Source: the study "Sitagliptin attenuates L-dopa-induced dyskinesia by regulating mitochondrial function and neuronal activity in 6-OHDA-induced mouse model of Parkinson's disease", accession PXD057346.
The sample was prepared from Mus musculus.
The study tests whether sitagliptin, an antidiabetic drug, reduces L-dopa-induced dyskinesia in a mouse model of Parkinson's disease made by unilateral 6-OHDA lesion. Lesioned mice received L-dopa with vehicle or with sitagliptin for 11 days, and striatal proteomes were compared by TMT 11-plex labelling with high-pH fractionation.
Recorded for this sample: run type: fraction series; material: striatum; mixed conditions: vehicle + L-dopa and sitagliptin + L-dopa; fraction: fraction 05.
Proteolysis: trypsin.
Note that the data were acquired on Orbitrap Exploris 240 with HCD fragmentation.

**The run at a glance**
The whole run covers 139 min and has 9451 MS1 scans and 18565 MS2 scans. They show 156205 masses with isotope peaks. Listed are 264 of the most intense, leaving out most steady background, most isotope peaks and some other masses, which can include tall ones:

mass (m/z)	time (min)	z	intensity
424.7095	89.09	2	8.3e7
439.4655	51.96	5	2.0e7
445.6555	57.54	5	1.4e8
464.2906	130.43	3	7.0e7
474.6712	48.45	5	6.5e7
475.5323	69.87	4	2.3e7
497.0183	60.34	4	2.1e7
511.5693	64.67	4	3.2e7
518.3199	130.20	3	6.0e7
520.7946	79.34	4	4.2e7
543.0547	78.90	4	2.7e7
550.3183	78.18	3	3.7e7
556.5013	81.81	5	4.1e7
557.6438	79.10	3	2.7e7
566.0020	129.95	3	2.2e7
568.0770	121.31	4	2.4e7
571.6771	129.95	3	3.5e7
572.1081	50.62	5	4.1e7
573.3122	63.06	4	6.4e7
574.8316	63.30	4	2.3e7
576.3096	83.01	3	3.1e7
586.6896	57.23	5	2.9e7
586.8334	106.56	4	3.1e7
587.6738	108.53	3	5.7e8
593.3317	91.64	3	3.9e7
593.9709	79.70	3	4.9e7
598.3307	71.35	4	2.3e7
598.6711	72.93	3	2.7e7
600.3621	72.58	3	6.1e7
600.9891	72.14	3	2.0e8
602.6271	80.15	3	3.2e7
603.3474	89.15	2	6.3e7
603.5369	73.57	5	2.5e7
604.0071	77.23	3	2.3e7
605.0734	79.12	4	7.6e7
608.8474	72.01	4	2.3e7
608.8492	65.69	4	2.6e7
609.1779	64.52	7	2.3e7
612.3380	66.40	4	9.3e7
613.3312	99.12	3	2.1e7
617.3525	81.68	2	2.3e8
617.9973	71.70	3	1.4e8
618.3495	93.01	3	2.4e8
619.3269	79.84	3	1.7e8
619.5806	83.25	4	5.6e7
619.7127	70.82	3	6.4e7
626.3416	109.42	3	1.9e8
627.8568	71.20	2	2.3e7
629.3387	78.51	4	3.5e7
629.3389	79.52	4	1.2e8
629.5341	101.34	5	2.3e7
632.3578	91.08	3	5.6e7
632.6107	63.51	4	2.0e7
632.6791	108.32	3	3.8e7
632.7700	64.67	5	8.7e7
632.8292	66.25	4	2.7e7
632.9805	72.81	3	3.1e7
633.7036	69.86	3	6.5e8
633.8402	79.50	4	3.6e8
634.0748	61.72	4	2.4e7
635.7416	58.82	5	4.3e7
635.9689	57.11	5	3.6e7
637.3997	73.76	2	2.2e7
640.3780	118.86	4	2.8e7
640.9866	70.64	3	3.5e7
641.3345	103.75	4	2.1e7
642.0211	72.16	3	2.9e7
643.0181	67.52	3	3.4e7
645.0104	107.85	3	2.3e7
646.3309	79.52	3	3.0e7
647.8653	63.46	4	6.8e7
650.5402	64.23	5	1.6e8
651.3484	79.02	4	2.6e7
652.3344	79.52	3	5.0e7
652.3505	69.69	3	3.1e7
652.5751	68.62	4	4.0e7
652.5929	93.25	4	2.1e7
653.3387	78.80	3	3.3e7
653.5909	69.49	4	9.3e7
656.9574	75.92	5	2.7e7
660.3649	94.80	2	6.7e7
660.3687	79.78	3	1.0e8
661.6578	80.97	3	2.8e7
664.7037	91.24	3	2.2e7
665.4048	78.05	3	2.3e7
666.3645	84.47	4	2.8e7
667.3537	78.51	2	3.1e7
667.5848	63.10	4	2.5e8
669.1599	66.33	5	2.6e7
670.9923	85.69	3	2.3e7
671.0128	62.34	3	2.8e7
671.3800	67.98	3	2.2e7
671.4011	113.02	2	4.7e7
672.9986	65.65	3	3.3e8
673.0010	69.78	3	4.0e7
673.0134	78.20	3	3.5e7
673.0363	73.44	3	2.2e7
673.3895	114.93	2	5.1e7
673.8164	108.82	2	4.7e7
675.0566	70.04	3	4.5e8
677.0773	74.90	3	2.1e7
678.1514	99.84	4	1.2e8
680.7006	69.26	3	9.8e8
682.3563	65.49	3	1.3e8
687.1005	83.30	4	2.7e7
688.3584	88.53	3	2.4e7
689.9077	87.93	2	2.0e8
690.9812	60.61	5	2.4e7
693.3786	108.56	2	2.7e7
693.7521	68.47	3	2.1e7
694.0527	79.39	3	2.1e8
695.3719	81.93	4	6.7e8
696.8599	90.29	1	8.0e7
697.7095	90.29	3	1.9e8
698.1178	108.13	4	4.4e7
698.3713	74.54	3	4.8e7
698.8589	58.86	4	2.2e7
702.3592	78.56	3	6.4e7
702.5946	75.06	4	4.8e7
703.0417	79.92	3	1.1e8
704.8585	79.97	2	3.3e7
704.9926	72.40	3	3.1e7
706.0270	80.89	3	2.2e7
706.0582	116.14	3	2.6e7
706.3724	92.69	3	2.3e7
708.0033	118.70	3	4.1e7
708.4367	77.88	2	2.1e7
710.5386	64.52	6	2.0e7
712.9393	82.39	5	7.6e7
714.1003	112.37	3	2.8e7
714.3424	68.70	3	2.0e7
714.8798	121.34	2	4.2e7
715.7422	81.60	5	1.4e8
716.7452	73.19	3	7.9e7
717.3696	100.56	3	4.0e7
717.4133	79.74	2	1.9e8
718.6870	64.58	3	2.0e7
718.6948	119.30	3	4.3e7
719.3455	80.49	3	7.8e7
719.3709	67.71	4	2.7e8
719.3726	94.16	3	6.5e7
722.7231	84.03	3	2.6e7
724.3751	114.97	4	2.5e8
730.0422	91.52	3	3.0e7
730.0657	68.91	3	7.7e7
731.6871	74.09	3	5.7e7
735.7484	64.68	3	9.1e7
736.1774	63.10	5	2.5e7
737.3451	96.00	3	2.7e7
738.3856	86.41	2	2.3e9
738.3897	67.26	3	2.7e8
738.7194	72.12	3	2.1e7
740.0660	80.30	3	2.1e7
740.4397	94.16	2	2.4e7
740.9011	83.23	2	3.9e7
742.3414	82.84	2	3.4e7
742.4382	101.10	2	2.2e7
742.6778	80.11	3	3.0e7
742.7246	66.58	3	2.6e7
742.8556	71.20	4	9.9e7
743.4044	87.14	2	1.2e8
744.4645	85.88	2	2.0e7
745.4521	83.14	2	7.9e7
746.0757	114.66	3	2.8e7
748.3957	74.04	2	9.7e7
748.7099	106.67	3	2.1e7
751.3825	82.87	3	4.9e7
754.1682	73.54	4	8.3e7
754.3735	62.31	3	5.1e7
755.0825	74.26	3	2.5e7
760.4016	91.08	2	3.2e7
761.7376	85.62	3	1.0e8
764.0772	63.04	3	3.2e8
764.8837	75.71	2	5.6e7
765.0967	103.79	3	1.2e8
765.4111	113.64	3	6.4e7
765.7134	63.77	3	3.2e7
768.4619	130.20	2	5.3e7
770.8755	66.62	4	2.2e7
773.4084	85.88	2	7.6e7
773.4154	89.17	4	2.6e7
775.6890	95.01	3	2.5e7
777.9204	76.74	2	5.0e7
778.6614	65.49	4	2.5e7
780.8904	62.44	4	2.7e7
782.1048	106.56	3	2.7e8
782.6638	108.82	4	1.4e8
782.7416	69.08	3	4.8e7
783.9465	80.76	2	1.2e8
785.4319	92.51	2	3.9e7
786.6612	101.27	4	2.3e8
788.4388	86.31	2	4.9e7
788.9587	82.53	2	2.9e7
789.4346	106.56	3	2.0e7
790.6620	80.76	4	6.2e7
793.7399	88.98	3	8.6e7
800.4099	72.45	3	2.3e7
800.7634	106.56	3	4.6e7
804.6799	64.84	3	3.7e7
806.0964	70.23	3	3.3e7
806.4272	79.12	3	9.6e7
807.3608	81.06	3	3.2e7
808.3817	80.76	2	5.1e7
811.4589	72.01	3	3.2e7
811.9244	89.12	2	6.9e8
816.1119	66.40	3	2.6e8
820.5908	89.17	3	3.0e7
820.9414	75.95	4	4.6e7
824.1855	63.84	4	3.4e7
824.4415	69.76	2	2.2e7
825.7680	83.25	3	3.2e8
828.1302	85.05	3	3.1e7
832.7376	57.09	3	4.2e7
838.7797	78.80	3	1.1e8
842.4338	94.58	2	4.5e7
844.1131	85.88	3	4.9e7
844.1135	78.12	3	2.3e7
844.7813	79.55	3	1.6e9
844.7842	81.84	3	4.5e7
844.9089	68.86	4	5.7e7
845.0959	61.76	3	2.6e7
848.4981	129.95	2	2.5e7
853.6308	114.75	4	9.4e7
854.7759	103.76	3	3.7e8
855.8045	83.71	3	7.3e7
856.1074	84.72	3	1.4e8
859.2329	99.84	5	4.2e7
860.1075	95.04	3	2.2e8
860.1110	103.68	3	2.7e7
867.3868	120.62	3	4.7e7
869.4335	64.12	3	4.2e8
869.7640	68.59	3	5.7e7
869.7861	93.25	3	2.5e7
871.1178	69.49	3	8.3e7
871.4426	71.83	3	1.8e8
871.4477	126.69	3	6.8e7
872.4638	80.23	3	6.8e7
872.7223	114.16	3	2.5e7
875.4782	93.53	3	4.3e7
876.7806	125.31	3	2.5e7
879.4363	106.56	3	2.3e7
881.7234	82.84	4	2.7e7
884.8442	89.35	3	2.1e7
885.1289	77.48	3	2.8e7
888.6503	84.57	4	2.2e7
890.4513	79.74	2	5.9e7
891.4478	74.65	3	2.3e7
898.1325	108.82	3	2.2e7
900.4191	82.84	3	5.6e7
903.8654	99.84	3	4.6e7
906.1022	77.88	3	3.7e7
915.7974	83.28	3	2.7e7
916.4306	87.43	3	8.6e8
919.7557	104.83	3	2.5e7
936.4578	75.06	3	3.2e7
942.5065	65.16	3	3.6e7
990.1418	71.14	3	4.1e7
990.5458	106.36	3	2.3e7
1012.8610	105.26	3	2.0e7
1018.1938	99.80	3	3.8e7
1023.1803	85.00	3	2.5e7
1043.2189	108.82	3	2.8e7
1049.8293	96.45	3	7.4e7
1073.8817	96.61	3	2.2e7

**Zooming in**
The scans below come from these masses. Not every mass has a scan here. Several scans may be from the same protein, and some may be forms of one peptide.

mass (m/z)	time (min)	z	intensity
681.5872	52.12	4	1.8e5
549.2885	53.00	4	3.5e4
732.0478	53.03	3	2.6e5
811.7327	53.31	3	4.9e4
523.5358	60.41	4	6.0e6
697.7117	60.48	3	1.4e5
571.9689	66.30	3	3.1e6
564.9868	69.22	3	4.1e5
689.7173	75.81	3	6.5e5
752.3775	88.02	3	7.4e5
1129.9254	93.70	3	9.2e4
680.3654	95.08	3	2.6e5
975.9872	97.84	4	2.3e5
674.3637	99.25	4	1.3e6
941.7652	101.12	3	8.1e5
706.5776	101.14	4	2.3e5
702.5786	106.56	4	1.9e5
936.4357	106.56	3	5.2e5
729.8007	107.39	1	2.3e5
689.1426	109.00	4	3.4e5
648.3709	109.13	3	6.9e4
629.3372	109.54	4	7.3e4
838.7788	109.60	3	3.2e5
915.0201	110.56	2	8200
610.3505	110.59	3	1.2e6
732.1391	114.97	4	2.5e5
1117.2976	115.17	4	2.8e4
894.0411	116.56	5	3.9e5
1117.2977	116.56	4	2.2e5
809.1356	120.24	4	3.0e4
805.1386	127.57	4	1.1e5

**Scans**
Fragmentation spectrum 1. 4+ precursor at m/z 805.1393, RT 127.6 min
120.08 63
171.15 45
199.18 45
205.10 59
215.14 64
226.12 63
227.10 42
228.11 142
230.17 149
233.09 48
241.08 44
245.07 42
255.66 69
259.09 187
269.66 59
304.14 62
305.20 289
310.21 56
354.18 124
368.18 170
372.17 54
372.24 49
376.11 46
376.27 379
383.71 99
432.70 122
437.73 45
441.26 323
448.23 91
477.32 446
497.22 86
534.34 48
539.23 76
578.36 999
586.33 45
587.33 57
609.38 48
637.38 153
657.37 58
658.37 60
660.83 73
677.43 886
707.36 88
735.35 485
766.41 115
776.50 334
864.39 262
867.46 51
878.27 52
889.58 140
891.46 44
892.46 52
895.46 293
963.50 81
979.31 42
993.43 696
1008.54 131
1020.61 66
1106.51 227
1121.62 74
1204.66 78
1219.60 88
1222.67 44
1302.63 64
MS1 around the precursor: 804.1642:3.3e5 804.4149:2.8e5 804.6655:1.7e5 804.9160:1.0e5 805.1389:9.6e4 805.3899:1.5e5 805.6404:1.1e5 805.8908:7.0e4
Marked peaks: internal TM-CO at 205.10 | internal LT at 215.14 | tag ion at 230.17 | internal TM at 233.09 | internal EE-H2O at 241.08 | internal ED at 245.07 | internal EE at 259.09 | internal EEL at 372.17 | b2 at 372.24 | internal MED at 376.11 | y1 at 376.27 | b3-H3PO4 at 441.26 | y2 at 477.32 | b3 at 539.23 | y3 at 578.36 | b5-H3PO4 at 637.38 | y4 at 677.43 | a5 at 707.36 | b5 at 735.35 | b6-H3PO4 at 766.41 | y5 at 776.50 | b6 at 864.39 | y6 at 889.58 | b7-H3PO4 at 895.46 | b7 at 993.43 | b8-H3PO4 at 1008.54 | y7 at 1020.61 | b8 at 1106.51 | b9-H3PO4 at 1121.62 | y9-H2O at 1204.66 | b9 at 1219.60 | y9 at 1222.67 | b10-H2O at 1302.63
Likeliest peptide: [TMT6plex]-AAS[Phospho]PVEELLTMEDEGNSDMLVVTTK[TMT6plex]
Match confidence: firm, 99%

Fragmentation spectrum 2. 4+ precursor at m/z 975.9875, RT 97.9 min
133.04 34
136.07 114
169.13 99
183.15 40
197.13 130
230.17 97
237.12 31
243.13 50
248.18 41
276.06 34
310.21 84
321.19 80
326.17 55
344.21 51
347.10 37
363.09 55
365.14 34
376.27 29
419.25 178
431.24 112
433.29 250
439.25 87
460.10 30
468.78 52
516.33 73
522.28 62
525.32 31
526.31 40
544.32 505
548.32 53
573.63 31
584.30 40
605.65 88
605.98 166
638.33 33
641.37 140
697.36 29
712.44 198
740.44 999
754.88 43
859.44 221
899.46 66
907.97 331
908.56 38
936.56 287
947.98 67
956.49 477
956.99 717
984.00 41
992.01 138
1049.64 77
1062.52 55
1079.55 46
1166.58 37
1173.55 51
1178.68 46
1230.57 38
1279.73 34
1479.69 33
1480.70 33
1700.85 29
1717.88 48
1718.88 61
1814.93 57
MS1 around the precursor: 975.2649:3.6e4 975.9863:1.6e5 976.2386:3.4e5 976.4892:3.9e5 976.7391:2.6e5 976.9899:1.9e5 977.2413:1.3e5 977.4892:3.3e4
Marked peaks: imm. C(cam) at 133.04 | imm. Y at 136.07 | internal PV-CO at 169.13 | internal PV at 197.13 | tag ion at 230.17 | internal LE at 243.13 | internal C[Carbamidomethyl]D at 276.06 | internal LPV at 310.21 | b1 at 344.21 | internal C[Carbamidomethyl]DA at 347.10 | internal SC[Carbamidomethyl]D at 363.09 | internal YNS at 365.14 | y1 at 376.27 | b2 at 431.24 | y2 at 433.29 | internal PVLE at 439.25 | a3 at 516.33 | b3-H2O at 526.31 | b3 at 544.32 | y3 at 548.32 | y14³⁺ at 605.65 | y14³⁺ iso1 at 605.98 | b4 at 641.37 | y10²⁺ at 697.36 | a5 at 712.44 | b5 at 740.44 | y13²⁺ at 859.44 | y14-NH3²⁺ at 899.46 | y14²⁺ at 907.97 | a7 at 908.56 | b7 at 936.56 | y15-NH3²⁺ at 947.98 | y15²⁺ at 956.49 | y15²⁺ iso1 at 956.99 | y16²⁺ at 992.01 | b8 at 1049.64 | y7-NH3 at 1062.52 | y7 at 1079.55 | y8 at 1166.58 | b9 at 1178.68 | b10 at 1279.73 | y13-NH3 at 1700.85 | y13 at 1717.88 | y13 iso1 at 1718.88 | y14 at 1814.93
Likeliest peptide: [TMT6plex]-NSLPVPVLETYNSC[Carbamidomethyl]DAPPPLNNLSPYRDDGK[TMT6plex]
Match confidence: firm, 99%

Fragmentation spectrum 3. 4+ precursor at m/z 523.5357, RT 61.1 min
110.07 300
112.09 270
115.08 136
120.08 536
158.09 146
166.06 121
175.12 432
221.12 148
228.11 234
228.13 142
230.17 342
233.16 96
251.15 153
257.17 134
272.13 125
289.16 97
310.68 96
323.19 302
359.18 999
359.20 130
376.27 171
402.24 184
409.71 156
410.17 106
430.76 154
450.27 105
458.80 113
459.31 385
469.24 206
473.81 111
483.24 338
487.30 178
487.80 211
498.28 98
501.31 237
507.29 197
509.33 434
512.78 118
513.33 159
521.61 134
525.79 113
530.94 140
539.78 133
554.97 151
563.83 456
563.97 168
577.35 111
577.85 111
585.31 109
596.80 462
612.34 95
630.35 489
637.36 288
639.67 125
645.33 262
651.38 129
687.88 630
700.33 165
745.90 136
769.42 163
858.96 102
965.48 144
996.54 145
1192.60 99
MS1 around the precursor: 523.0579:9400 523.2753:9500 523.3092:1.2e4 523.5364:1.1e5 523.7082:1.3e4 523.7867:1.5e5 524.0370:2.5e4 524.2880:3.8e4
Marked peaks: imm. R-NH3 at 112.09 | imm. F at 120.08 | y1-NH3 at 158.09 | y1 at 175.12 | internal IN at 228.13 | tag ion at 230.17 | y2-NH3 at 272.13 | y2 at 289.16 | b4²⁺ at 359.18 | b1 at 359.20 | y3 at 402.24 | b5²⁺ at 409.71 | y7²⁺ at 450.27 | b6²⁺ at 483.24 | b2-NH3 at 498.28 | y4 at 501.31 | y8²⁺ at 507.29 | b11³⁺ at 530.94 | b7²⁺ at 539.78 | y9²⁺ at 563.83 | b12³⁺ at 563.97 | b3-NH3 at 585.31 | b8²⁺ at 596.80 | y5-H2O at 612.34 | y5 at 630.35 | y10²⁺ at 637.36 | b14³⁺ at 639.67 | y11²⁺ at 687.88 | b4-NH3 at 700.33 | y6-NH3 at 769.42 | b6 at 965.48 | y8-NH3 at 996.54 | b8 at 1192.60
Likeliest peptide: [TMT6plex]-ERSDTFINLREVLNR
Match confidence: firm, 99%

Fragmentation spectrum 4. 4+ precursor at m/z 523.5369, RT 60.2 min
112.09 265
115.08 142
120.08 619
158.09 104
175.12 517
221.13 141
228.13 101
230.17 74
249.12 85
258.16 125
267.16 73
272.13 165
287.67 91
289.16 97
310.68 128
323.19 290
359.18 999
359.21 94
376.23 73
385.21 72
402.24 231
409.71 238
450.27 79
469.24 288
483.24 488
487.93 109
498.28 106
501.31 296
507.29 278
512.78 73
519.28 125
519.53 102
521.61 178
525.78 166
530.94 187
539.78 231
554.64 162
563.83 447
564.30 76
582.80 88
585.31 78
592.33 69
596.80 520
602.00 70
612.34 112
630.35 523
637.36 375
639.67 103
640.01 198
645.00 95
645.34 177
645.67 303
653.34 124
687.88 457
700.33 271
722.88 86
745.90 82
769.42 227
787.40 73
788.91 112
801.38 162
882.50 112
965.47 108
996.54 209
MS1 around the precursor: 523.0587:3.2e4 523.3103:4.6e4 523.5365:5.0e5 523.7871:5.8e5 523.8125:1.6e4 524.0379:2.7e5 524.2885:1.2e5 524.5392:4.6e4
The same precursor as scan 3. The peaks in common include scan 3's y3, y4, y5, y7²⁺, y8²⁺, y9²⁺, y10²⁺ and y11²⁺.
Marked peaks: imm. R-NH3 at 112.09 | imm. F at 120.08 | y1-NH3 at 158.09 | y1 at 175.12 | internal TF-CO at 221.13 | internal IN at 228.13 | tag ion at 230.17 | internal TF at 249.12 | b2²⁺ at 258.16 | y2-NH3 at 272.13 | y2 at 289.16 | b4²⁺ at 359.18 | b1 at 359.21 | y3-NH3 at 385.21 | y3 at 402.24 | b5²⁺ at 409.71 | y7²⁺ at 450.27 | b6²⁺ at 483.24 | b10³⁺ at 487.93 | b2-NH3 at 498.28 | y4 at 501.31 | y8²⁺ at 507.29 | p-NH3⁴⁺ at 519.28 | p-NH3⁴⁺ iso1 at 519.53 | b11³⁺ at 530.94 | b7²⁺ at 539.78 | y9²⁺ at 563.83 | b3-NH3 at 585.31 | b8²⁺ at 596.80 | y5-H2O at 612.34 | y5 at 630.35 | y10²⁺ at 637.36 | b14³⁺ at 639.67 | b14³⁺ iso1 at 640.01 | b9²⁺ at 653.34 | y11²⁺ at 687.88 | b4-NH3 at 700.33 | b10-NH3²⁺ at 722.88 | y6-NH3 at 769.42 | b11-NH3²⁺ at 787.40 | y13²⁺ at 788.91 | b5-NH3 at 801.38 | y7-NH3 at 882.50 | b6 at 965.47 | y8-NH3 at 996.54
Likeliest peptide: [TMT6plex]-ERSDTFINLREVLNR
Match confidence: firm, 99%

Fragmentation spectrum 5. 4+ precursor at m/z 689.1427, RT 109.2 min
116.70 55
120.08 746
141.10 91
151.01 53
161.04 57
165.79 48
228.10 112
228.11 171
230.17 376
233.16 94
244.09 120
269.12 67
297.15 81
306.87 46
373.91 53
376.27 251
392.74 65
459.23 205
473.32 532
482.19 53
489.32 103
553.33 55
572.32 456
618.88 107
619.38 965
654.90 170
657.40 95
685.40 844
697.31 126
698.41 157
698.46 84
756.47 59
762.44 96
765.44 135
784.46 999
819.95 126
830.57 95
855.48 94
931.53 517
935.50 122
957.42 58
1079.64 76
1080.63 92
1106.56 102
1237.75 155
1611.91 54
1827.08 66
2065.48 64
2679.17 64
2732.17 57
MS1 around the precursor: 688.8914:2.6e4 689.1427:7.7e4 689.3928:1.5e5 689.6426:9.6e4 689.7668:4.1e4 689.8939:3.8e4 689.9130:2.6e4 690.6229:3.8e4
Marked peaks: imm. F at 120.08 | tag ion at 230.17 | internal DQ at 244.09 | y1 at 376.27 | b2 at 459.23 | y2 at 473.32 | y4²⁺ at 489.32 | b3 at 572.32 | y6²⁺ at 619.38 | y7²⁺ at 654.90 | a4 at 657.40 | b4 at 685.40 | y8²⁺ at 698.41 | a5 at 756.47 | y9²⁺ at 762.44 | internal PYFK[TMT6plex] at 765.44 | b5 at 784.46 | y10²⁺ at 819.95 | y3 at 830.57 | y11²⁺ at 855.48 | b6 at 931.53 | y6 at 1237.75
Likeliest peptide: [TMT6plex]-NDLIVFLADQSAPYFK[TMT6plex]PK[TMT6plex]
Match confidence: firm, 99%

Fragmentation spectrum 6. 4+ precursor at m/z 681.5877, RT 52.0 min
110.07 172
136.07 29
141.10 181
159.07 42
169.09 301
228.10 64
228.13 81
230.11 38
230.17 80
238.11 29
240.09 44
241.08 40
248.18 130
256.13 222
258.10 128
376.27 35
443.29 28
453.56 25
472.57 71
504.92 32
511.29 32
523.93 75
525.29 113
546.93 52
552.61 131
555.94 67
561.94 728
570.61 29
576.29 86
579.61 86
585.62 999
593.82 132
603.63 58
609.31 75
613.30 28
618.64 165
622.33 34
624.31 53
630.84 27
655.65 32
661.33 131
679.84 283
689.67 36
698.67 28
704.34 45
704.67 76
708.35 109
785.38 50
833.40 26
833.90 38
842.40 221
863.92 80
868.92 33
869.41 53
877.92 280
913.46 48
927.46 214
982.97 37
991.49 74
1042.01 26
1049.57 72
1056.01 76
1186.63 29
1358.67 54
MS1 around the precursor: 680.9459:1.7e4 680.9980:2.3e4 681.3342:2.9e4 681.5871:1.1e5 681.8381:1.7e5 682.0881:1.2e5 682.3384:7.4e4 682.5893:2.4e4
Marked peaks: imm. H at 110.07 | imm. Y at 136.07 | tag ion at 230.17 | y1 at 376.27 | b12²⁺ at 679.84 | b13²⁺ at 708.35 | b15²⁺ at 833.40 | y15²⁺ at 833.90 | b16²⁺ at 868.92 | b16²⁺ iso1 at 869.41 | b12 at 1358.67
Likeliest peptide: [TMT6plex]-HGSM[Oxidation]VSLVSGASGYSATSTSSFK[TMT6plex] isolated at M+1
Match confidence: tentative, 40%
Other possibilities: something else (tentative, 60%)

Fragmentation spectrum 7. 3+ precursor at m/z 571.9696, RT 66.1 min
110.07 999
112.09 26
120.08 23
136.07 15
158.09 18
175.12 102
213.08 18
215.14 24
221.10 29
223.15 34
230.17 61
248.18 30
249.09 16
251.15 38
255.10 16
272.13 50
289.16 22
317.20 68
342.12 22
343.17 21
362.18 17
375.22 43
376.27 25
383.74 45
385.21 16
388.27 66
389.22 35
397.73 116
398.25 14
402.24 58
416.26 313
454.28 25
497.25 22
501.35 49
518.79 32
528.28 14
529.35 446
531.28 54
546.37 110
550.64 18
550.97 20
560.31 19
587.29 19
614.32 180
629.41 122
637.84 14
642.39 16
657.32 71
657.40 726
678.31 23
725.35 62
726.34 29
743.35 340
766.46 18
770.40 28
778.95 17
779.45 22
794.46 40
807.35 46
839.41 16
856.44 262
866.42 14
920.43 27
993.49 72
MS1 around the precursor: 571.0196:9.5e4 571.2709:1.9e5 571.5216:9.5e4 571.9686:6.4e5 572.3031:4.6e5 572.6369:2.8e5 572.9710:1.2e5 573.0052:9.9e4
Marked peaks: imm. H at 110.07 | imm. R-NH3 at 112.09 | y1-NH3 at 158.09 | y1 at 175.12 | internal HL-CO at 223.15 | tag ion at 230.17 | internal HL at 251.15 | y2-NH3 at 272.13 | y2 at 289.16 | b1 at 317.20 | y3-NH3 at 385.21 | a2 at 388.27 | b5-NH3²⁺ at 389.22 | b5²⁺ at 397.73 | b2-H2O at 398.25 | y3 at 402.24 | b2 at 416.26 | b6²⁺ at 454.28 | a3 at 501.35 | b7²⁺ at 518.79 | b3 at 529.35 | y4 at 531.28 | p-CH4SO³⁺ at 550.64 | p-CH4SO³⁺ iso1 at 550.97 | y5-CH4SO at 614.32 | a4 at 629.41 | b4 at 657.40 | y5 at 678.31 | y6-CH4SO at 743.35 | a5 at 766.46 | b11²⁺ at 770.40 | b5 at 794.46 | y6 at 807.35 | y7-CH4SO at 856.44 | y7 at 920.43 | y8-CH4SO at 993.49
Likeliest peptide: [TMT6plex]-SVLQHLEM[Oxidation]ELNR
Match confidence: firm, 99%

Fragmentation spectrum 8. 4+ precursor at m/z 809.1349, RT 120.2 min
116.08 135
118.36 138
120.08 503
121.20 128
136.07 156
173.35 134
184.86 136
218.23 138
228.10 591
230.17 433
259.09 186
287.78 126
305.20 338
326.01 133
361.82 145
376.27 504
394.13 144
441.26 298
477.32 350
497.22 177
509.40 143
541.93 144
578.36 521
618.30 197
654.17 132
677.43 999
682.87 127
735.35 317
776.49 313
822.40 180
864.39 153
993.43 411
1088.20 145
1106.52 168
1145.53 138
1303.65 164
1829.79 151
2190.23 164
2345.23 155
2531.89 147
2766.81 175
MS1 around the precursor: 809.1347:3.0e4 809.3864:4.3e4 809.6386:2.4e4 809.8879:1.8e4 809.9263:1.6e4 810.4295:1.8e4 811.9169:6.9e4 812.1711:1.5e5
Marked peaks: tag ion at 230.17 | internal EE at 259.09 | y1 at 376.27 | b3-H3PO4 at 441.26 | y2 at 477.32 | y3 at 578.36 | y4 at 677.43 | b5 at 735.35 | y5 at 776.49 | b6 at 864.39 | b7 at 993.43 | b8 at 1106.52
Likeliest peptide: [TMT6plex]-AAS[Phospho]PVEELLTMEDEGNSDM[Oxidation]LVVTTK[TMT6plex]
Match confidence: tentative, 45%
Other possibilities: [TMT6plex]-AAS[Phospho]PVEELLTM[Oxidation]EDEGNSDMLVVTTK[TMT6plex] (tentative, 40%)
The fragments leave the site open.

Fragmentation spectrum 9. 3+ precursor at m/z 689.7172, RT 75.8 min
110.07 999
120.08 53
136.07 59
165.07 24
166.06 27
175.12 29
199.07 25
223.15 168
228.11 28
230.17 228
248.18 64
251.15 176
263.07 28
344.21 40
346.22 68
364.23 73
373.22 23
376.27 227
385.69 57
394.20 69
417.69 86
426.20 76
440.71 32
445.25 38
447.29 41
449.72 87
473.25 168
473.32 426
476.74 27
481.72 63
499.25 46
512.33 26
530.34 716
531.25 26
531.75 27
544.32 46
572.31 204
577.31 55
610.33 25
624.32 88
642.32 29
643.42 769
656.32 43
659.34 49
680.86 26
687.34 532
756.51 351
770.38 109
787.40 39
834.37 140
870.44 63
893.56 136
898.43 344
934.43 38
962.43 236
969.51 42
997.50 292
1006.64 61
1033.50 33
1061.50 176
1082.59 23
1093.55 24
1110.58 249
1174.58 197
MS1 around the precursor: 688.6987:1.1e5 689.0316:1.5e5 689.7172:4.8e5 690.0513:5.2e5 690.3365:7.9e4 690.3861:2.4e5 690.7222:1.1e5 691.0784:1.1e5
Marked peaks: imm. H at 110.07 | internal LH-CO at 223.15 | tag ion at 230.17 | internal LH at 251.15 | internal DM[Oxidation] at 263.07 | b1 at 344.21 | internal LHL at 364.23 | y1 at 376.27 | a2 at 445.25 | y6²⁺ at 447.29 | b2 at 473.25 | y2 at 473.32 | y3-H2O at 512.33 | y3 at 530.34 | a3 at 544.32 | b3 at 572.31 | y4 at 643.42 | b9²⁺ at 656.32 | a4 at 659.34 | b4 at 687.34 | y5 at 756.51 | b5-CH4SO at 770.38 | b5 at 834.37 | y6 at 893.56 | b6-CH4SO at 898.43 | a6 at 934.43 | b6 at 962.43 | b7-CH4SO at 997.50 | y7 at 1006.64 | a7 at 1033.50 | b7 at 1061.50 | b8-CH4SO at 1110.58 | b8 at 1174.58
Likeliest peptide: [TMT6plex]-NEVDM[Oxidation]QVLHLLGPK[TMT6plex]
Match confidence: firm, 99%

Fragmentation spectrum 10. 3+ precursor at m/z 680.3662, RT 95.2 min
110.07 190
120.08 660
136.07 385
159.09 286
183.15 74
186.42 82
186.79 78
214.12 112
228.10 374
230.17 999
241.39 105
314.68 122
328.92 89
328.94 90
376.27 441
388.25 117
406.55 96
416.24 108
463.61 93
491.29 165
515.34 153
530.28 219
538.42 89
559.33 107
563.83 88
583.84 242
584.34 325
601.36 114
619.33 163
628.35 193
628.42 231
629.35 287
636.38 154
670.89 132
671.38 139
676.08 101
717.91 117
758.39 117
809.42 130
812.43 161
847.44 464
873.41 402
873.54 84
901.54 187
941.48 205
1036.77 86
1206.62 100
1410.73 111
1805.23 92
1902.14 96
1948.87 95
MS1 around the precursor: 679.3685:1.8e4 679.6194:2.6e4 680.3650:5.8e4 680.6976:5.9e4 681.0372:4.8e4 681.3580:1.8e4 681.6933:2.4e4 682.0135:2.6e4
Marked peaks: imm. F at 120.08 | imm. W at 159.09 | tag ion at 230.17 | y1 at 376.27 | a1 at 388.25 | b1 at 416.24 | y2-NH3 at 515.34 | b2 at 530.28 | y7²⁺ at 583.84 | y7²⁺ iso1 at 584.34 | a3 at 601.36 | y3-NH3 at 628.42 | b3 at 629.35 | b4 at 758.39 | y11²⁺ at 812.43 | b5 at 873.41 | y5-NH3 at 901.54 | y9 at 1410.73
Likeliest peptide: [TMT6plex]-WNVEDTFSWLRK[TMT6plex]
Match confidence: firm, 99%

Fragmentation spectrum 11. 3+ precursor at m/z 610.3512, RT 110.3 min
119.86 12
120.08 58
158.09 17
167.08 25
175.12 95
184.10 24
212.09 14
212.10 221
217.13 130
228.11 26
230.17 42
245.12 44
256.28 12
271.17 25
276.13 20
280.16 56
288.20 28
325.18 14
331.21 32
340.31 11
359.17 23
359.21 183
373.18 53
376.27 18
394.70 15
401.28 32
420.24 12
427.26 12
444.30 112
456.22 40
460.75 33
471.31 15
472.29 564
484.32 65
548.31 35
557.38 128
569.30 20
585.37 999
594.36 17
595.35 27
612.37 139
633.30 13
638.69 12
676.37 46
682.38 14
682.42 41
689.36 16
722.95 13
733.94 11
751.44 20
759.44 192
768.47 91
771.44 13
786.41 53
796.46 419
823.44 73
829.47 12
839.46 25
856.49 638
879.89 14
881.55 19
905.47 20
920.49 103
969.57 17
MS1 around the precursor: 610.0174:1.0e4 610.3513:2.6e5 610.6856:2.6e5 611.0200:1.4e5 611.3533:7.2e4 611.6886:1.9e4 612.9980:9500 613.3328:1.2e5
Marked peaks: imm. F at 120.08 | y1-NH3 at 158.09 | y1 at 175.12 | internal PN-CO at 184.10 | internal PN at 212.10 | internal PF-CO at 217.13 | tag ion at 230.17 | internal PF at 245.12 | y2-NH3 at 271.17 | internal FQ at 276.13 | y2 at 288.20 | internal IPN at 325.18 | a1 at 331.21 | b1 at 359.21 | internal PFQ at 373.18 | y3 at 401.28 | a2 at 444.30 | y7²⁺ at 460.75 | b2 at 472.29 | y4-CH4SO at 484.32 | y4 at 548.31 | a3 at 557.38 | internal PNIPF at 569.30 | b3 at 585.37 | y5-CH4SO at 612.37 | internal PFQM[Oxidation]L at 633.30 | y5 at 676.37 | b4 at 682.42 | y6-CH4SO at 759.44 | a5 at 768.47 | b5 at 796.46 | y6 at 823.44 | y7-CH4SO at 856.49 | y7 at 920.49 | y8-CH4SO at 969.57
Likeliest peptide: [TMT6plex]-ELIPNIPFQM[Oxidation]LLR
Match confidence: firm, 99%

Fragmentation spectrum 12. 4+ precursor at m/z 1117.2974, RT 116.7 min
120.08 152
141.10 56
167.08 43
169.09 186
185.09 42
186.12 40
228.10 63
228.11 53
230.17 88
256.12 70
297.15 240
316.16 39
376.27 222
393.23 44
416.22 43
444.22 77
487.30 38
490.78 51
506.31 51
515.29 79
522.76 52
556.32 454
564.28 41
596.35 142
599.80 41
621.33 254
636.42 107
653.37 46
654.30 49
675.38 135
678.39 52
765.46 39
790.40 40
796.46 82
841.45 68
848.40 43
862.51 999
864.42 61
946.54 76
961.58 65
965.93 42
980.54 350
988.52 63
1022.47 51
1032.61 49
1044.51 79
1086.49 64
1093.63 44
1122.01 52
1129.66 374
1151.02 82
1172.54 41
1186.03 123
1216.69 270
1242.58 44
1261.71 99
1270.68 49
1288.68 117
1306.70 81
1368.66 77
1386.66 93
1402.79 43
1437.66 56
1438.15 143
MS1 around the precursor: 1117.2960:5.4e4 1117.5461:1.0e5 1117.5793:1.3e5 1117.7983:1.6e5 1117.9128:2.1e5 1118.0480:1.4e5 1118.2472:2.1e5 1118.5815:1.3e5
Marked peaks: imm. F at 120.08 | tag ion at 230.17 | internal FPA at 316.16 | y1 at 376.27 | b1 at 393.23 | y7²⁺ at 490.78 | b2 at 506.31 | y3 at 596.35 | b3 at 621.33 | y5 at 796.46 | b5 at 864.42 | y7 at 980.54 | b15²⁺ at 1086.49 | y8 at 1093.63 | b16²⁺ at 1122.01 | b18²⁺ at 1186.03 | b19²⁺ at 1242.58 | y10 at 1261.71 | b22²⁺ at 1437.66
Likeliest peptide: [TMT6plex]-YLN[Deamidated]QDYETLRNEC[Carbamidomethyl]LEAGALFQDPSFPALPSSLGYK[TMT6plex]
Match confidence: good, 90%

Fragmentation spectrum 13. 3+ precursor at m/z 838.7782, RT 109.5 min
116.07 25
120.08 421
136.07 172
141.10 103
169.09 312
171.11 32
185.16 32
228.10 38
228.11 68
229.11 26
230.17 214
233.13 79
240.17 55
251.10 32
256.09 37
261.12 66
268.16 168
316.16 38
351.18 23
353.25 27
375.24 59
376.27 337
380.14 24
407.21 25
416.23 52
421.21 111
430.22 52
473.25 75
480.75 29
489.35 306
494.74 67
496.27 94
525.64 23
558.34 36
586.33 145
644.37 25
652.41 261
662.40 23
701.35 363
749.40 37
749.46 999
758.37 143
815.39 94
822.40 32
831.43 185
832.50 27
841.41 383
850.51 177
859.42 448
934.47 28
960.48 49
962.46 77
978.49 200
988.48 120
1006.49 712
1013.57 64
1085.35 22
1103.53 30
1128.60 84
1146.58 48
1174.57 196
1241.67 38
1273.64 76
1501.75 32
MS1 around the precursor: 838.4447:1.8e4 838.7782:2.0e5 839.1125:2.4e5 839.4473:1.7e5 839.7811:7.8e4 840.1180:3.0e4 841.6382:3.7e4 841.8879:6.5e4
Marked peaks: imm. F at 120.08 | imm. Y at 136.07 | internal PA-CO at 141.10 | internal PA at 169.09 | internal GL at 171.11 | internal LD at 229.11 | tag ion at 230.17 | internal PY-CO at 233.13 | internal PY at 261.12 | internal PAV at 268.16 | internal FPA at 316.16 | y4²⁺ at 375.24 | y1 at 376.27 | internal DYT at 380.14 | b2 at 416.23 | b3 at 473.25 | y2 at 489.35 | internal PAVID at 496.27 | a4 at 558.34 | b4 at 586.33 | y3 at 652.41 | b5 at 701.35 | y4 at 749.46 | b6 at 758.37 | a7 at 831.43 | y5-H2O at 832.50 | b7-H2O at 841.41 | y5 at 850.51 | b7 at 859.42 | a8 at 978.49 | b8-H2O at 988.48 | b8 at 1006.49 | y6 at 1013.57 | b9 at 1103.53 | y7 at 1128.60 | a10 at 1146.58 | b10 at 1174.57 | y8 at 1241.67 | b11 at 1273.64 | b13 at 1501.75
Likeliest peptide: [TMT6plex]-GEGLDGTFPAVIDYTPYLK[TMT6plex]
Match confidence: firm, 99%

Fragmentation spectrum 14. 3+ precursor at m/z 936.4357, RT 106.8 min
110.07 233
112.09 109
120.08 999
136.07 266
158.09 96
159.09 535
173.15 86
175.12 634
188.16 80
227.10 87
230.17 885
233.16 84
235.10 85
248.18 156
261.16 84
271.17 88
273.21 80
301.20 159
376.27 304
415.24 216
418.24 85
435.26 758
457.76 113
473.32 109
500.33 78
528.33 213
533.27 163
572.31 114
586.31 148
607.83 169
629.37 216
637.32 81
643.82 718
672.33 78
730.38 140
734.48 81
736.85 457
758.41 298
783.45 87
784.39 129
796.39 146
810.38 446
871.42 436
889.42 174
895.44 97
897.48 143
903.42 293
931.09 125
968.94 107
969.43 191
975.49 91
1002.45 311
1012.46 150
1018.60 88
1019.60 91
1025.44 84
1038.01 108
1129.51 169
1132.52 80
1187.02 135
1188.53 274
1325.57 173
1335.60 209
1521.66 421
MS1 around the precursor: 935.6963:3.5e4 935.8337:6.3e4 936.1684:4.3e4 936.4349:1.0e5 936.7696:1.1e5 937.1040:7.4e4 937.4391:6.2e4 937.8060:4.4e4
Marked peaks: imm. R-NH3 at 112.09 | imm. F at 120.08 | y1-NH3 at 158.09 | imm. W at 159.09 | y1 at 175.12 | tag ion at 230.17 | internal FL-CO at 233.16 | internal SF at 235.10 | internal FL at 261.16 | y2-NH3 at 271.17 | a1 at 273.21 | b1 at 301.20 | b2 at 415.24 | y3-NH3 at 418.24 | y3 at 435.26 | b6²⁺ at 457.76 | a3 at 500.33 | b3 at 528.33 | y4-NH3 at 533.27 | b8²⁺ at 586.31 | b4 at 629.37 | y5 at 637.32 | b9²⁺ at 643.82 | b10²⁺ at 672.33 | b11²⁺ at 736.85 | b5 at 758.41 | y6 at 784.39 | b12²⁺ at 810.38 | y7 at 871.42 | b6-NH3 at 897.48 | b13²⁺ at 903.42 | b14²⁺ at 968.94 | y8 at 1002.45 | b15²⁺ at 1012.46 | y16²⁺ at 1025.44 | b17²⁺ at 1129.51 | b18²⁺ at 1187.02 | y9 at 1188.53 | y10 at 1335.60 | y12 at 1521.66
Likeliest peptide: [TMT6plex]-ANLTERQEDGEFWMSFSDFLR
Match confidence: firm, 99%

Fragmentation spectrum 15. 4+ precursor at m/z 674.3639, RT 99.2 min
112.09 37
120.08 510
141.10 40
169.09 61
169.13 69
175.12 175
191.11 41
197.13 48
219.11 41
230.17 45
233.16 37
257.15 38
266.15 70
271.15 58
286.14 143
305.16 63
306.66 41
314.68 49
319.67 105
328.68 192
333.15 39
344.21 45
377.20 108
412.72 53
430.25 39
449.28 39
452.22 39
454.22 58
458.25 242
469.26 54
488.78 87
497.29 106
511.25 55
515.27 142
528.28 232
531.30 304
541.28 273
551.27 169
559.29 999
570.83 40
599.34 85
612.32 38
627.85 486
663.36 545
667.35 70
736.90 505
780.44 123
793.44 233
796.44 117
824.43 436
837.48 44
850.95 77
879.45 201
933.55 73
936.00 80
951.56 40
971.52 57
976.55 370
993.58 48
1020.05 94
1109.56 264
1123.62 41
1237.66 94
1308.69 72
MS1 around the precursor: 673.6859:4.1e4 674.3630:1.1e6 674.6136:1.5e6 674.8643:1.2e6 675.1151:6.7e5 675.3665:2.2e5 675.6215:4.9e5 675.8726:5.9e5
Marked peaks: imm. R-NH3 at 112.09 | imm. F at 120.08 | internal PA-CO at 141.10 | internal PA at 169.09 | internal PV-CO at 169.13 | y1 at 175.12 | internal FA-CO at 191.11 | internal PV at 197.13 | internal FA at 219.11 | tag ion at 230.17 | internal PPA at 266.15 | internal LGD at 286.14 | internal FAGG at 333.15 | b2 at 344.21 | a3 at 430.25 | internal PALGD at 454.22 | b3 at 458.25 | y9-NH3²⁺ at 488.78 | y9²⁺ at 497.29 | y5-NH3 at 511.25 | y5 at 528.28 | a4 at 531.30 | b4-H2O at 541.28 | internal PPALGD at 551.27 | b4 at 559.29 | y10²⁺ at 570.83 | y11²⁺ at 599.34 | y12²⁺ at 627.85 | y13²⁺ at 663.36 | y6-NH3 at 667.35 | y14²⁺ at 736.90 | y7-NH3 at 780.44 | y15²⁺ at 793.44 | a7 at 796.44 | b7 at 824.43 | y16²⁺ at 850.95 | y17²⁺ at 879.45 | y18²⁺ at 936.00 | y19²⁺ at 971.52 | y9-NH3 at 976.55 | y9 at 993.58 | y20²⁺ at 1020.05 | b10 at 1109.56 | y10-NH3 at 1123.62 | y12-NH3 at 1237.66 | y13-NH3 at 1308.69
Likeliest peptide: [TMT6plex]-GGNTPPALGDLFAGGFPVLRPAGQR
Match confidence: firm, 99%

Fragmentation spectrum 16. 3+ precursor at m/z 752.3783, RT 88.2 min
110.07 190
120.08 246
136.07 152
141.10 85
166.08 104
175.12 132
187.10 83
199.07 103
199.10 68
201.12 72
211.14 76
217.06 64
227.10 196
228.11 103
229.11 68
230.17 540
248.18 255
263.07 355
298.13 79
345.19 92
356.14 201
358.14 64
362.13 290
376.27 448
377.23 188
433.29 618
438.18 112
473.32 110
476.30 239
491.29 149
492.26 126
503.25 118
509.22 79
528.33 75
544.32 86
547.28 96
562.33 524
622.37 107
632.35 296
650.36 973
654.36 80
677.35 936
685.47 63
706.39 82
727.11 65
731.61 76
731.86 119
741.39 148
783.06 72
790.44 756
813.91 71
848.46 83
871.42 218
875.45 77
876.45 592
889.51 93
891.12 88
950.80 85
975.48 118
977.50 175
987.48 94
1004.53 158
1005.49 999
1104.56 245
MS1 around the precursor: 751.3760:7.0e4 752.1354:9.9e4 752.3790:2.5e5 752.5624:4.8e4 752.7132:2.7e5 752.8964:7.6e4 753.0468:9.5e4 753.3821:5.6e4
Marked peaks: imm. F at 120.08 | internal VS at 187.10 | internal PE-CO at 199.10 | internal EV-CO at 201.12 | internal PE at 227.10 | internal EV at 229.11 | tag ion at 230.17 | internal M[Oxidation]D at 263.07 | internal PEE at 356.14 | internal VM[Oxidation]D at 362.13 | y1 at 376.27 | b1 at 377.23 | y2 at 433.29 | b2 at 476.30 | y3-H2O at 544.32 | y3 at 562.33 | a4 at 622.37 | b4-H2O at 632.35 | b4 at 650.36 | y4 at 677.35 | y5 at 790.44 | a6 at 848.46 | b6 at 876.45 | y6 at 889.51 | a7 at 977.50 | b7-H2O at 987.48 | y7 at 1004.53 | b7 at 1005.49 | b8 at 1104.56
Likeliest peptide: [TMT6plex]-FVSSPEEVM[Oxidation]DVIDEGK[TMT6plex]
Match confidence: firm, 99%

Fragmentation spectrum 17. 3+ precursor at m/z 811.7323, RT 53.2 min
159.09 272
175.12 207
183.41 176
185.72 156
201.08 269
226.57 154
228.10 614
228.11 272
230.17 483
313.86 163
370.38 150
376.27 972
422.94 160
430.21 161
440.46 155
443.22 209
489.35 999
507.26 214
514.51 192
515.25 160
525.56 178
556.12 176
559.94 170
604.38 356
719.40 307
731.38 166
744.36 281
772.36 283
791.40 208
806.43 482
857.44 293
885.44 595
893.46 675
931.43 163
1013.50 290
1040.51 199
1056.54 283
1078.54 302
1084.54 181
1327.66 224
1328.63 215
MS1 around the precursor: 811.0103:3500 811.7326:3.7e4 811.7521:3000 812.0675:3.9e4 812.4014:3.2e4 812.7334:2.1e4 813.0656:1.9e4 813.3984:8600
Marked peaks: imm. W at 159.09 | internal AE at 201.08 | tag ion at 230.17 | y1 at 376.27 | b8²⁺ at 443.22 | y2 at 489.35 | b9²⁺ at 507.26 | internal SWLQ at 515.25 | y3 at 604.38 | y4 at 719.40 | a7 at 744.36 | b7 at 772.36 | y5 at 806.43 | a8 at 857.44 | b8 at 885.44 | y6 at 893.46 | b9 at 1013.50 | a10 at 1056.54 | y8 at 1078.54 | b10 at 1084.54
Likeliest peptide: SRTPGSWLQAEAAGQSSDDIK[TMT6plex]
Match confidence: firm, 99%

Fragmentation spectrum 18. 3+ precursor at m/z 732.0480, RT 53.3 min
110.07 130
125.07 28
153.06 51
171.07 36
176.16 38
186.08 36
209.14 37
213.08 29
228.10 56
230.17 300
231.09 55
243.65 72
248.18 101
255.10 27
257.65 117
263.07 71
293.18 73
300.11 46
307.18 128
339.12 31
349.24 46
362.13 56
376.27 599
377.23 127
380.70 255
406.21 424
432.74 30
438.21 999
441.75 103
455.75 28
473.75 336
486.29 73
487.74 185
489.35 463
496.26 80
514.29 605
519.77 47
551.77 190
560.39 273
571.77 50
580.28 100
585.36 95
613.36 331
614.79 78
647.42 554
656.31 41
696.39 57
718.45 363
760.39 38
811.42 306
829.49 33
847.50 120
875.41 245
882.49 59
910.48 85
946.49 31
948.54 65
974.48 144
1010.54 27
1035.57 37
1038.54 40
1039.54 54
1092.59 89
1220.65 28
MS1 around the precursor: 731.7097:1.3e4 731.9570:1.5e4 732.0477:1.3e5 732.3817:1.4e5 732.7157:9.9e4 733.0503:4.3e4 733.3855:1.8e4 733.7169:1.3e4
Marked peaks: imm. H at 110.07 | internal QG at 186.08 | internal TE-H2O at 213.08 | tag ion at 230.17 | internal TE at 231.09 | b2²⁺ at 257.65 | internal M[Oxidation]D at 263.07 | b3²⁺ at 307.18 | a1 at 349.24 | internal VM[Oxidation]D at 362.13 | y1 at 376.27 | b1 at 377.23 | b4²⁺ at 380.70 | b5²⁺ at 438.21 | a2 at 486.29 | b6²⁺ at 487.74 | y2 at 489.35 | b2 at 514.29 | b7²⁺ at 551.77 | y3 at 560.39 | b8-NH3²⁺ at 571.77 | b8²⁺ at 580.28 | a3 at 585.36 | b3 at 613.36 | b9-H2O²⁺ at 614.79 | y4 at 647.42 | b4-CH4SO at 696.39 | y5 at 718.45 | b4 at 760.39 | b5-CH4SO at 811.42 | y6-H2O at 829.49 | y6 at 847.50 | b5 at 875.41 | b6-CH4SO at 910.48 | a6 at 946.49 | y7 at 948.54 | b6 at 974.48 | y8 at 1035.57 | b7-CH4SO at 1038.54 | y9 at 1092.59 | y10 at 1220.65
Likeliest peptide: [TMT6plex]-FHVM[Oxidation]DVQGSTEASAIK[TMT6plex]
Match confidence: firm, 99%

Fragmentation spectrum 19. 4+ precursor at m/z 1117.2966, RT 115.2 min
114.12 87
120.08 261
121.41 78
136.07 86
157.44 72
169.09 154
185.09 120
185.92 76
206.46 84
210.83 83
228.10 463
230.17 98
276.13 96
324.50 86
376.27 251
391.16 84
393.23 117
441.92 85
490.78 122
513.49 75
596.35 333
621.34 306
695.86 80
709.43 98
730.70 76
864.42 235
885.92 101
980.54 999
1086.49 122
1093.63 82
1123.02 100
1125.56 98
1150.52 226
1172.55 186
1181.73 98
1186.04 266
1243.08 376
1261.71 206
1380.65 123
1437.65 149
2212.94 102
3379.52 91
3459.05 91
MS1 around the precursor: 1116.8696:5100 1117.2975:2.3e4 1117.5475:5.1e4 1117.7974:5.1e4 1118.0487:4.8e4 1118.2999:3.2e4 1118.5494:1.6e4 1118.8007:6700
Same precursor as scan 12. The peaks in common include scan 12's b18²⁺, b22²⁺, y1, y3, y7, y7²⁺, y8 and y10.
Marked peaks: imm. F at 120.08 | imm. Y at 136.07 | internal PA at 169.09 | internal PS at 185.09 | tag ion at 230.17 | internal FQ at 276.13 | y1 at 376.27 | internal FQD at 391.16 | b1 at 393.23 | y7²⁺ at 490.78 | y3 at 596.35 | b3 at 621.34 | y4 at 709.43 | b5 at 864.42 | y7 at 980.54 | b15²⁺ at 1086.49 | y8 at 1093.63 | b17²⁺ at 1150.52 | b18²⁺ at 1186.04 | y10 at 1261.71 | b22²⁺ at 1437.65
Likeliest peptide: [TMT6plex]-YLN[Deamidated]QDYETLRNEC[Carbamidomethyl]LEAGALFQDPSFPALPSSLGYK[TMT6plex]
Match confidence: good, 90%

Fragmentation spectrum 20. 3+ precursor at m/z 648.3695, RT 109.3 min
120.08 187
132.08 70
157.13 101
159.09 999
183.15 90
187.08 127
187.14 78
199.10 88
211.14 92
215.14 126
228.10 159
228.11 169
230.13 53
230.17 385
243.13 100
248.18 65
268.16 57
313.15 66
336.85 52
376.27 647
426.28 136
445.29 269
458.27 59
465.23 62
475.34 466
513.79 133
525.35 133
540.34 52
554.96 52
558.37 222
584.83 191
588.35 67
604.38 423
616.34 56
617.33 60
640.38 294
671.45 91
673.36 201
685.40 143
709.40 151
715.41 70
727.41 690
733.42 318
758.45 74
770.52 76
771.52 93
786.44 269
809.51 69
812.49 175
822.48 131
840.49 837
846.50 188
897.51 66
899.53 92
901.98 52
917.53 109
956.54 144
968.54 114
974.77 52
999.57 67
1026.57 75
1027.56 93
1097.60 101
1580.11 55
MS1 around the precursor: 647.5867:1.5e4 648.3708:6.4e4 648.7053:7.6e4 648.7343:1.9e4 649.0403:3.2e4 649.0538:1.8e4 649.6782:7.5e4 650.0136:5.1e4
Marked peaks: imm. W at 159.09 | internal LE-CO at 215.14 | tag ion at 230.17 | internal LE at 243.13 | y1 at 376.27 | b2 at 426.28 | y2 at 475.34 | b3 at 525.35 | y3 at 604.38 | b4 at 640.38 | b5-H2O at 709.40 | y4-H2O at 715.41 | b5 at 727.41 | y4 at 733.42 | a6 at 812.49 | b6-H2O at 822.48 | b6 at 840.49 | y5 at 846.50 | y6-H2O at 899.53 | y6 at 917.53 | b7 at 1026.57 | b7 iso1 at 1027.56 | b8 at 1097.60
Likeliest peptide: [TMT6plex]-PVVDSLWALEEVK[TMT6plex]
Match confidence: firm, 99%

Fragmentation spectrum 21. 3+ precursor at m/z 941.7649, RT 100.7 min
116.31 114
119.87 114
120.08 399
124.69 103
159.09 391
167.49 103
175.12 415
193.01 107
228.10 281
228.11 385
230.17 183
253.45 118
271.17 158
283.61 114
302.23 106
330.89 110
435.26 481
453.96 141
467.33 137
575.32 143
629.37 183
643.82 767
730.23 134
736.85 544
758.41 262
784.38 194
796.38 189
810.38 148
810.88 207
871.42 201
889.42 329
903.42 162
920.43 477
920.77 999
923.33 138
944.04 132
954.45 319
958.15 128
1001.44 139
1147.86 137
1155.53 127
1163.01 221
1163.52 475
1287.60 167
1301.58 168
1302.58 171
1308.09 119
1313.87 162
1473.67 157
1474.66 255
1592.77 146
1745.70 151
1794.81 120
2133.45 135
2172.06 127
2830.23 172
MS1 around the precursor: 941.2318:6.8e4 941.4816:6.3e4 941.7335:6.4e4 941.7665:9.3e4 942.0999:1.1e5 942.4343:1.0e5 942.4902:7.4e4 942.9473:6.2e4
Against scan 14, this peptide measures about 15.99 Da heavier. Shared peaks include that scan's b9²⁺, b11²⁺, b12²⁺, b13²⁺, y1, y3, y6 and y7.
Marked peaks: imm. F at 120.08 | imm. W at 159.09 | y1 at 175.12 | tag ion at 230.17 | y2-NH3 at 271.17 | y3 at 435.26 | b4 at 629.37 | b9²⁺ at 643.82 | b11²⁺ at 736.85 | b5 at 758.41 | y6 at 784.38 | b12²⁺ at 810.38 | b12²⁺ iso1 at 810.88 | y7 at 871.42 | b13²⁺ at 903.42 | p-CH4SO³⁺ at 920.43 | p-CH4SO³⁺ iso1 at 920.77 | y8-CH4SO at 954.45 | y10-CH4SO at 1287.60
Likeliest peptide: [TMT6plex]-ANLTERQEDGEFWM[Oxidation]SFSDFLR
Match confidence: good, 90%

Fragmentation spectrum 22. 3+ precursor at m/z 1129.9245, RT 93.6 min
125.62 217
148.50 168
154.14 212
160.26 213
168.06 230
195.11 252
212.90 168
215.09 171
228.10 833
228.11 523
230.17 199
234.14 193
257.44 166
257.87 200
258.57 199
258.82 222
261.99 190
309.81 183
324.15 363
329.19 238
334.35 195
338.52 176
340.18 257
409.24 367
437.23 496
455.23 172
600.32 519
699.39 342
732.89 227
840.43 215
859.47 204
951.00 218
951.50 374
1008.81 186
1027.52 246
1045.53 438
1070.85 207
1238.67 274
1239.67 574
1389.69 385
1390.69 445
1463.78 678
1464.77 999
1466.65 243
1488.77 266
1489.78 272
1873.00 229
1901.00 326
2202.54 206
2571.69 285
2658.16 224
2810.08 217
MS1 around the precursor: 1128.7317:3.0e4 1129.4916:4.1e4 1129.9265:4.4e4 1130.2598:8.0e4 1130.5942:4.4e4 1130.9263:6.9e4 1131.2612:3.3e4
Marked peaks: tag ion at 230.17 | internal PPE at 324.15 | y3 at 329.19 | internal PEL at 340.18 | internal PPEL at 437.23 | b4 at 600.32 | b5 at 699.39 | b7-NH3 at 840.43 | b9-H2O at 1027.52 | b9 at 1045.53 | y12 at 1238.67 | b13 at 1389.69 | b13 iso1 at 1390.69 | y15 at 1463.78 | y15 iso1 at 1464.77 | b14 at 1488.77 | b14 iso1 at 1489.78
Likeliest peptide: [TMT6plex]-GQGQVSASTISSGVPPELPGAPTNLGISNIGPR
Match confidence: good, 90%

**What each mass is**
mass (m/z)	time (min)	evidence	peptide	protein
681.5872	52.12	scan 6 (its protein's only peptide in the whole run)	[TMT6plex]-HGSM[Oxidation]VSLVSGASGYSATSTSSFK[TMT6plex] isolated at M+1 (only a guess)	Cert1, if the peptide is right (rests on one peptide)
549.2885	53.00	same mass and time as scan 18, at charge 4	[TMT6plex]-FHVM[Oxidation]DVQGSTEASAIK[TMT6plex]	Pdia4
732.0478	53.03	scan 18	[TMT6plex]-FHVM[Oxidation]DVQGSTEASAIK[TMT6plex]	Pdia4
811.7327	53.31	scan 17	SRTPGSWLQAEAAGQSSDDIK[TMT6plex]	Wipf3
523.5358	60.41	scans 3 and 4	[TMT6plex]-ERSDTFINLREVLNR	Capn2
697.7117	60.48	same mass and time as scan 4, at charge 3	[TMT6plex]-ERSDTFINLREVLNR	Capn2
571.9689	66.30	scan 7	[TMT6plex]-SVLQHLEM[Oxidation]ELNR	Kif5c
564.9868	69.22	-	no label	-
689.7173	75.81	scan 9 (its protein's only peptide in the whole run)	[TMT6plex]-NEVDM[Oxidation]QVLHLLGPK[TMT6plex]	Qars1 (rests on one peptide)
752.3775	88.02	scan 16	[TMT6plex]-FVSSPEEVM[Oxidation]DVIDEGK[TMT6plex]	Kif5c
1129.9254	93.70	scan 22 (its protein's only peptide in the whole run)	[TMT6plex]-GQGQVSASTISSGVPPELPGAPTNLGISNIGPR	Sdk2 (rests on one peptide)
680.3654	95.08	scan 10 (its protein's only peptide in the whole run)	[TMT6plex]-WNVEDTFSWLRK[TMT6plex]	Pcif1 (rests on one peptide)
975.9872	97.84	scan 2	[TMT6plex]-NSLPVPVLETYNSC[Carbamidomethyl]DAPPPLNNLSPYRDDGK[TMT6plex]	Wasf2
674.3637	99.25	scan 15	[TMT6plex]-GGNTPPALGDLFAGGFPVLRPAGQR	Wipf3
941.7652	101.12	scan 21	[TMT6plex]-ANLTERQEDGEFWM[Oxidation]SFSDFLR	Capn2
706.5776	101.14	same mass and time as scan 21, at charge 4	[TMT6plex]-ANLTERQEDGEFWM[Oxidation]SFSDFLR	Capn2
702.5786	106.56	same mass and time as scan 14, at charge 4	[TMT6plex]-ANLTERQEDGEFWMSFSDFLR	Capn2
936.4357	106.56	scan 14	[TMT6plex]-ANLTERQEDGEFWMSFSDFLR	Capn2
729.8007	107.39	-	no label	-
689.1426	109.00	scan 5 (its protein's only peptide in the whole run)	[TMT6plex]-NDLIVFLADQSAPYFK[TMT6plex]PK[TMT6plex]	Itfg1 (rests on one peptide)
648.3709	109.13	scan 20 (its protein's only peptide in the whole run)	[TMT6plex]-PVVDSLWALEEVK[TMT6plex]	Vat1l (rests on one peptide)
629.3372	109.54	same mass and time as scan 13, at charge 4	[TMT6plex]-GEGLDGTFPAVIDYTPYLK[TMT6plex]	Rundc3b
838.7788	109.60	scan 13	[TMT6plex]-GEGLDGTFPAVIDYTPYLK[TMT6plex]	Rundc3b
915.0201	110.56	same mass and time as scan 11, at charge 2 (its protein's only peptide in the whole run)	[TMT6plex]-ELIPNIPFQM[Oxidation]LLR	Pc (rests on one peptide)
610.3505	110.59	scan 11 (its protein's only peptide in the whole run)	[TMT6plex]-ELIPNIPFQM[Oxidation]LLR	Pc (rests on one peptide)
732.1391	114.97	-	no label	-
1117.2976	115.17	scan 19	[TMT6plex]-YLN[Deamidated]QDYETLRNEC[Carbamidomethyl]LEAGALFQDPSFPALPSSLGYK[TMT6plex]	Capn2
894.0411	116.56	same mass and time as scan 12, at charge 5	[TMT6plex]-YLN[Deamidated]QDYETLRNEC[Carbamidomethyl]LEAGALFQDPSFPALPSSLGYK[TMT6plex]	Capn2
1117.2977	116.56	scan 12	[TMT6plex]-YLN[Deamidated]QDYETLRNEC[Carbamidomethyl]LEAGALFQDPSFPALPSSLGYK[TMT6plex]	Capn2
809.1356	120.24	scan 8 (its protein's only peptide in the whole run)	[TMT6plex]-AAS[Phospho]PVEELLTMEDEGNSDM[Oxidation]LVVTTK[TMT6plex] (site uncertain)	Tax1bp1 (rests on one peptide)
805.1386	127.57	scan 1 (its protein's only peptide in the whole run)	[TMT6plex]-AAS[Phospho]PVEELLTMEDEGNSDMLVVTTK[TMT6plex]	Tax1bp1 (rests on one peptide)

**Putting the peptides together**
- Scans 3, 4, 12, 14, 19 and 21: 3 peptides of Calpain-2 catalytic subunit (Capn2, O08529). These scans cover residues 27-61, 313-333 and 460-474 of its 700 residues.
- Scans 7 and 16: 2 peptides of Kinesin heavy chain isoform 5C (Kif5c, P28738). These scans cover residues 173-188 and 358-369 of its 956 residues.
- Scans 15 and 17: 2 peptides of WAS/WASL-interacting protein family member 3 (Wipf3, P0C7L0). These scans cover residues 103-127 and 451-471 of its 485 residues.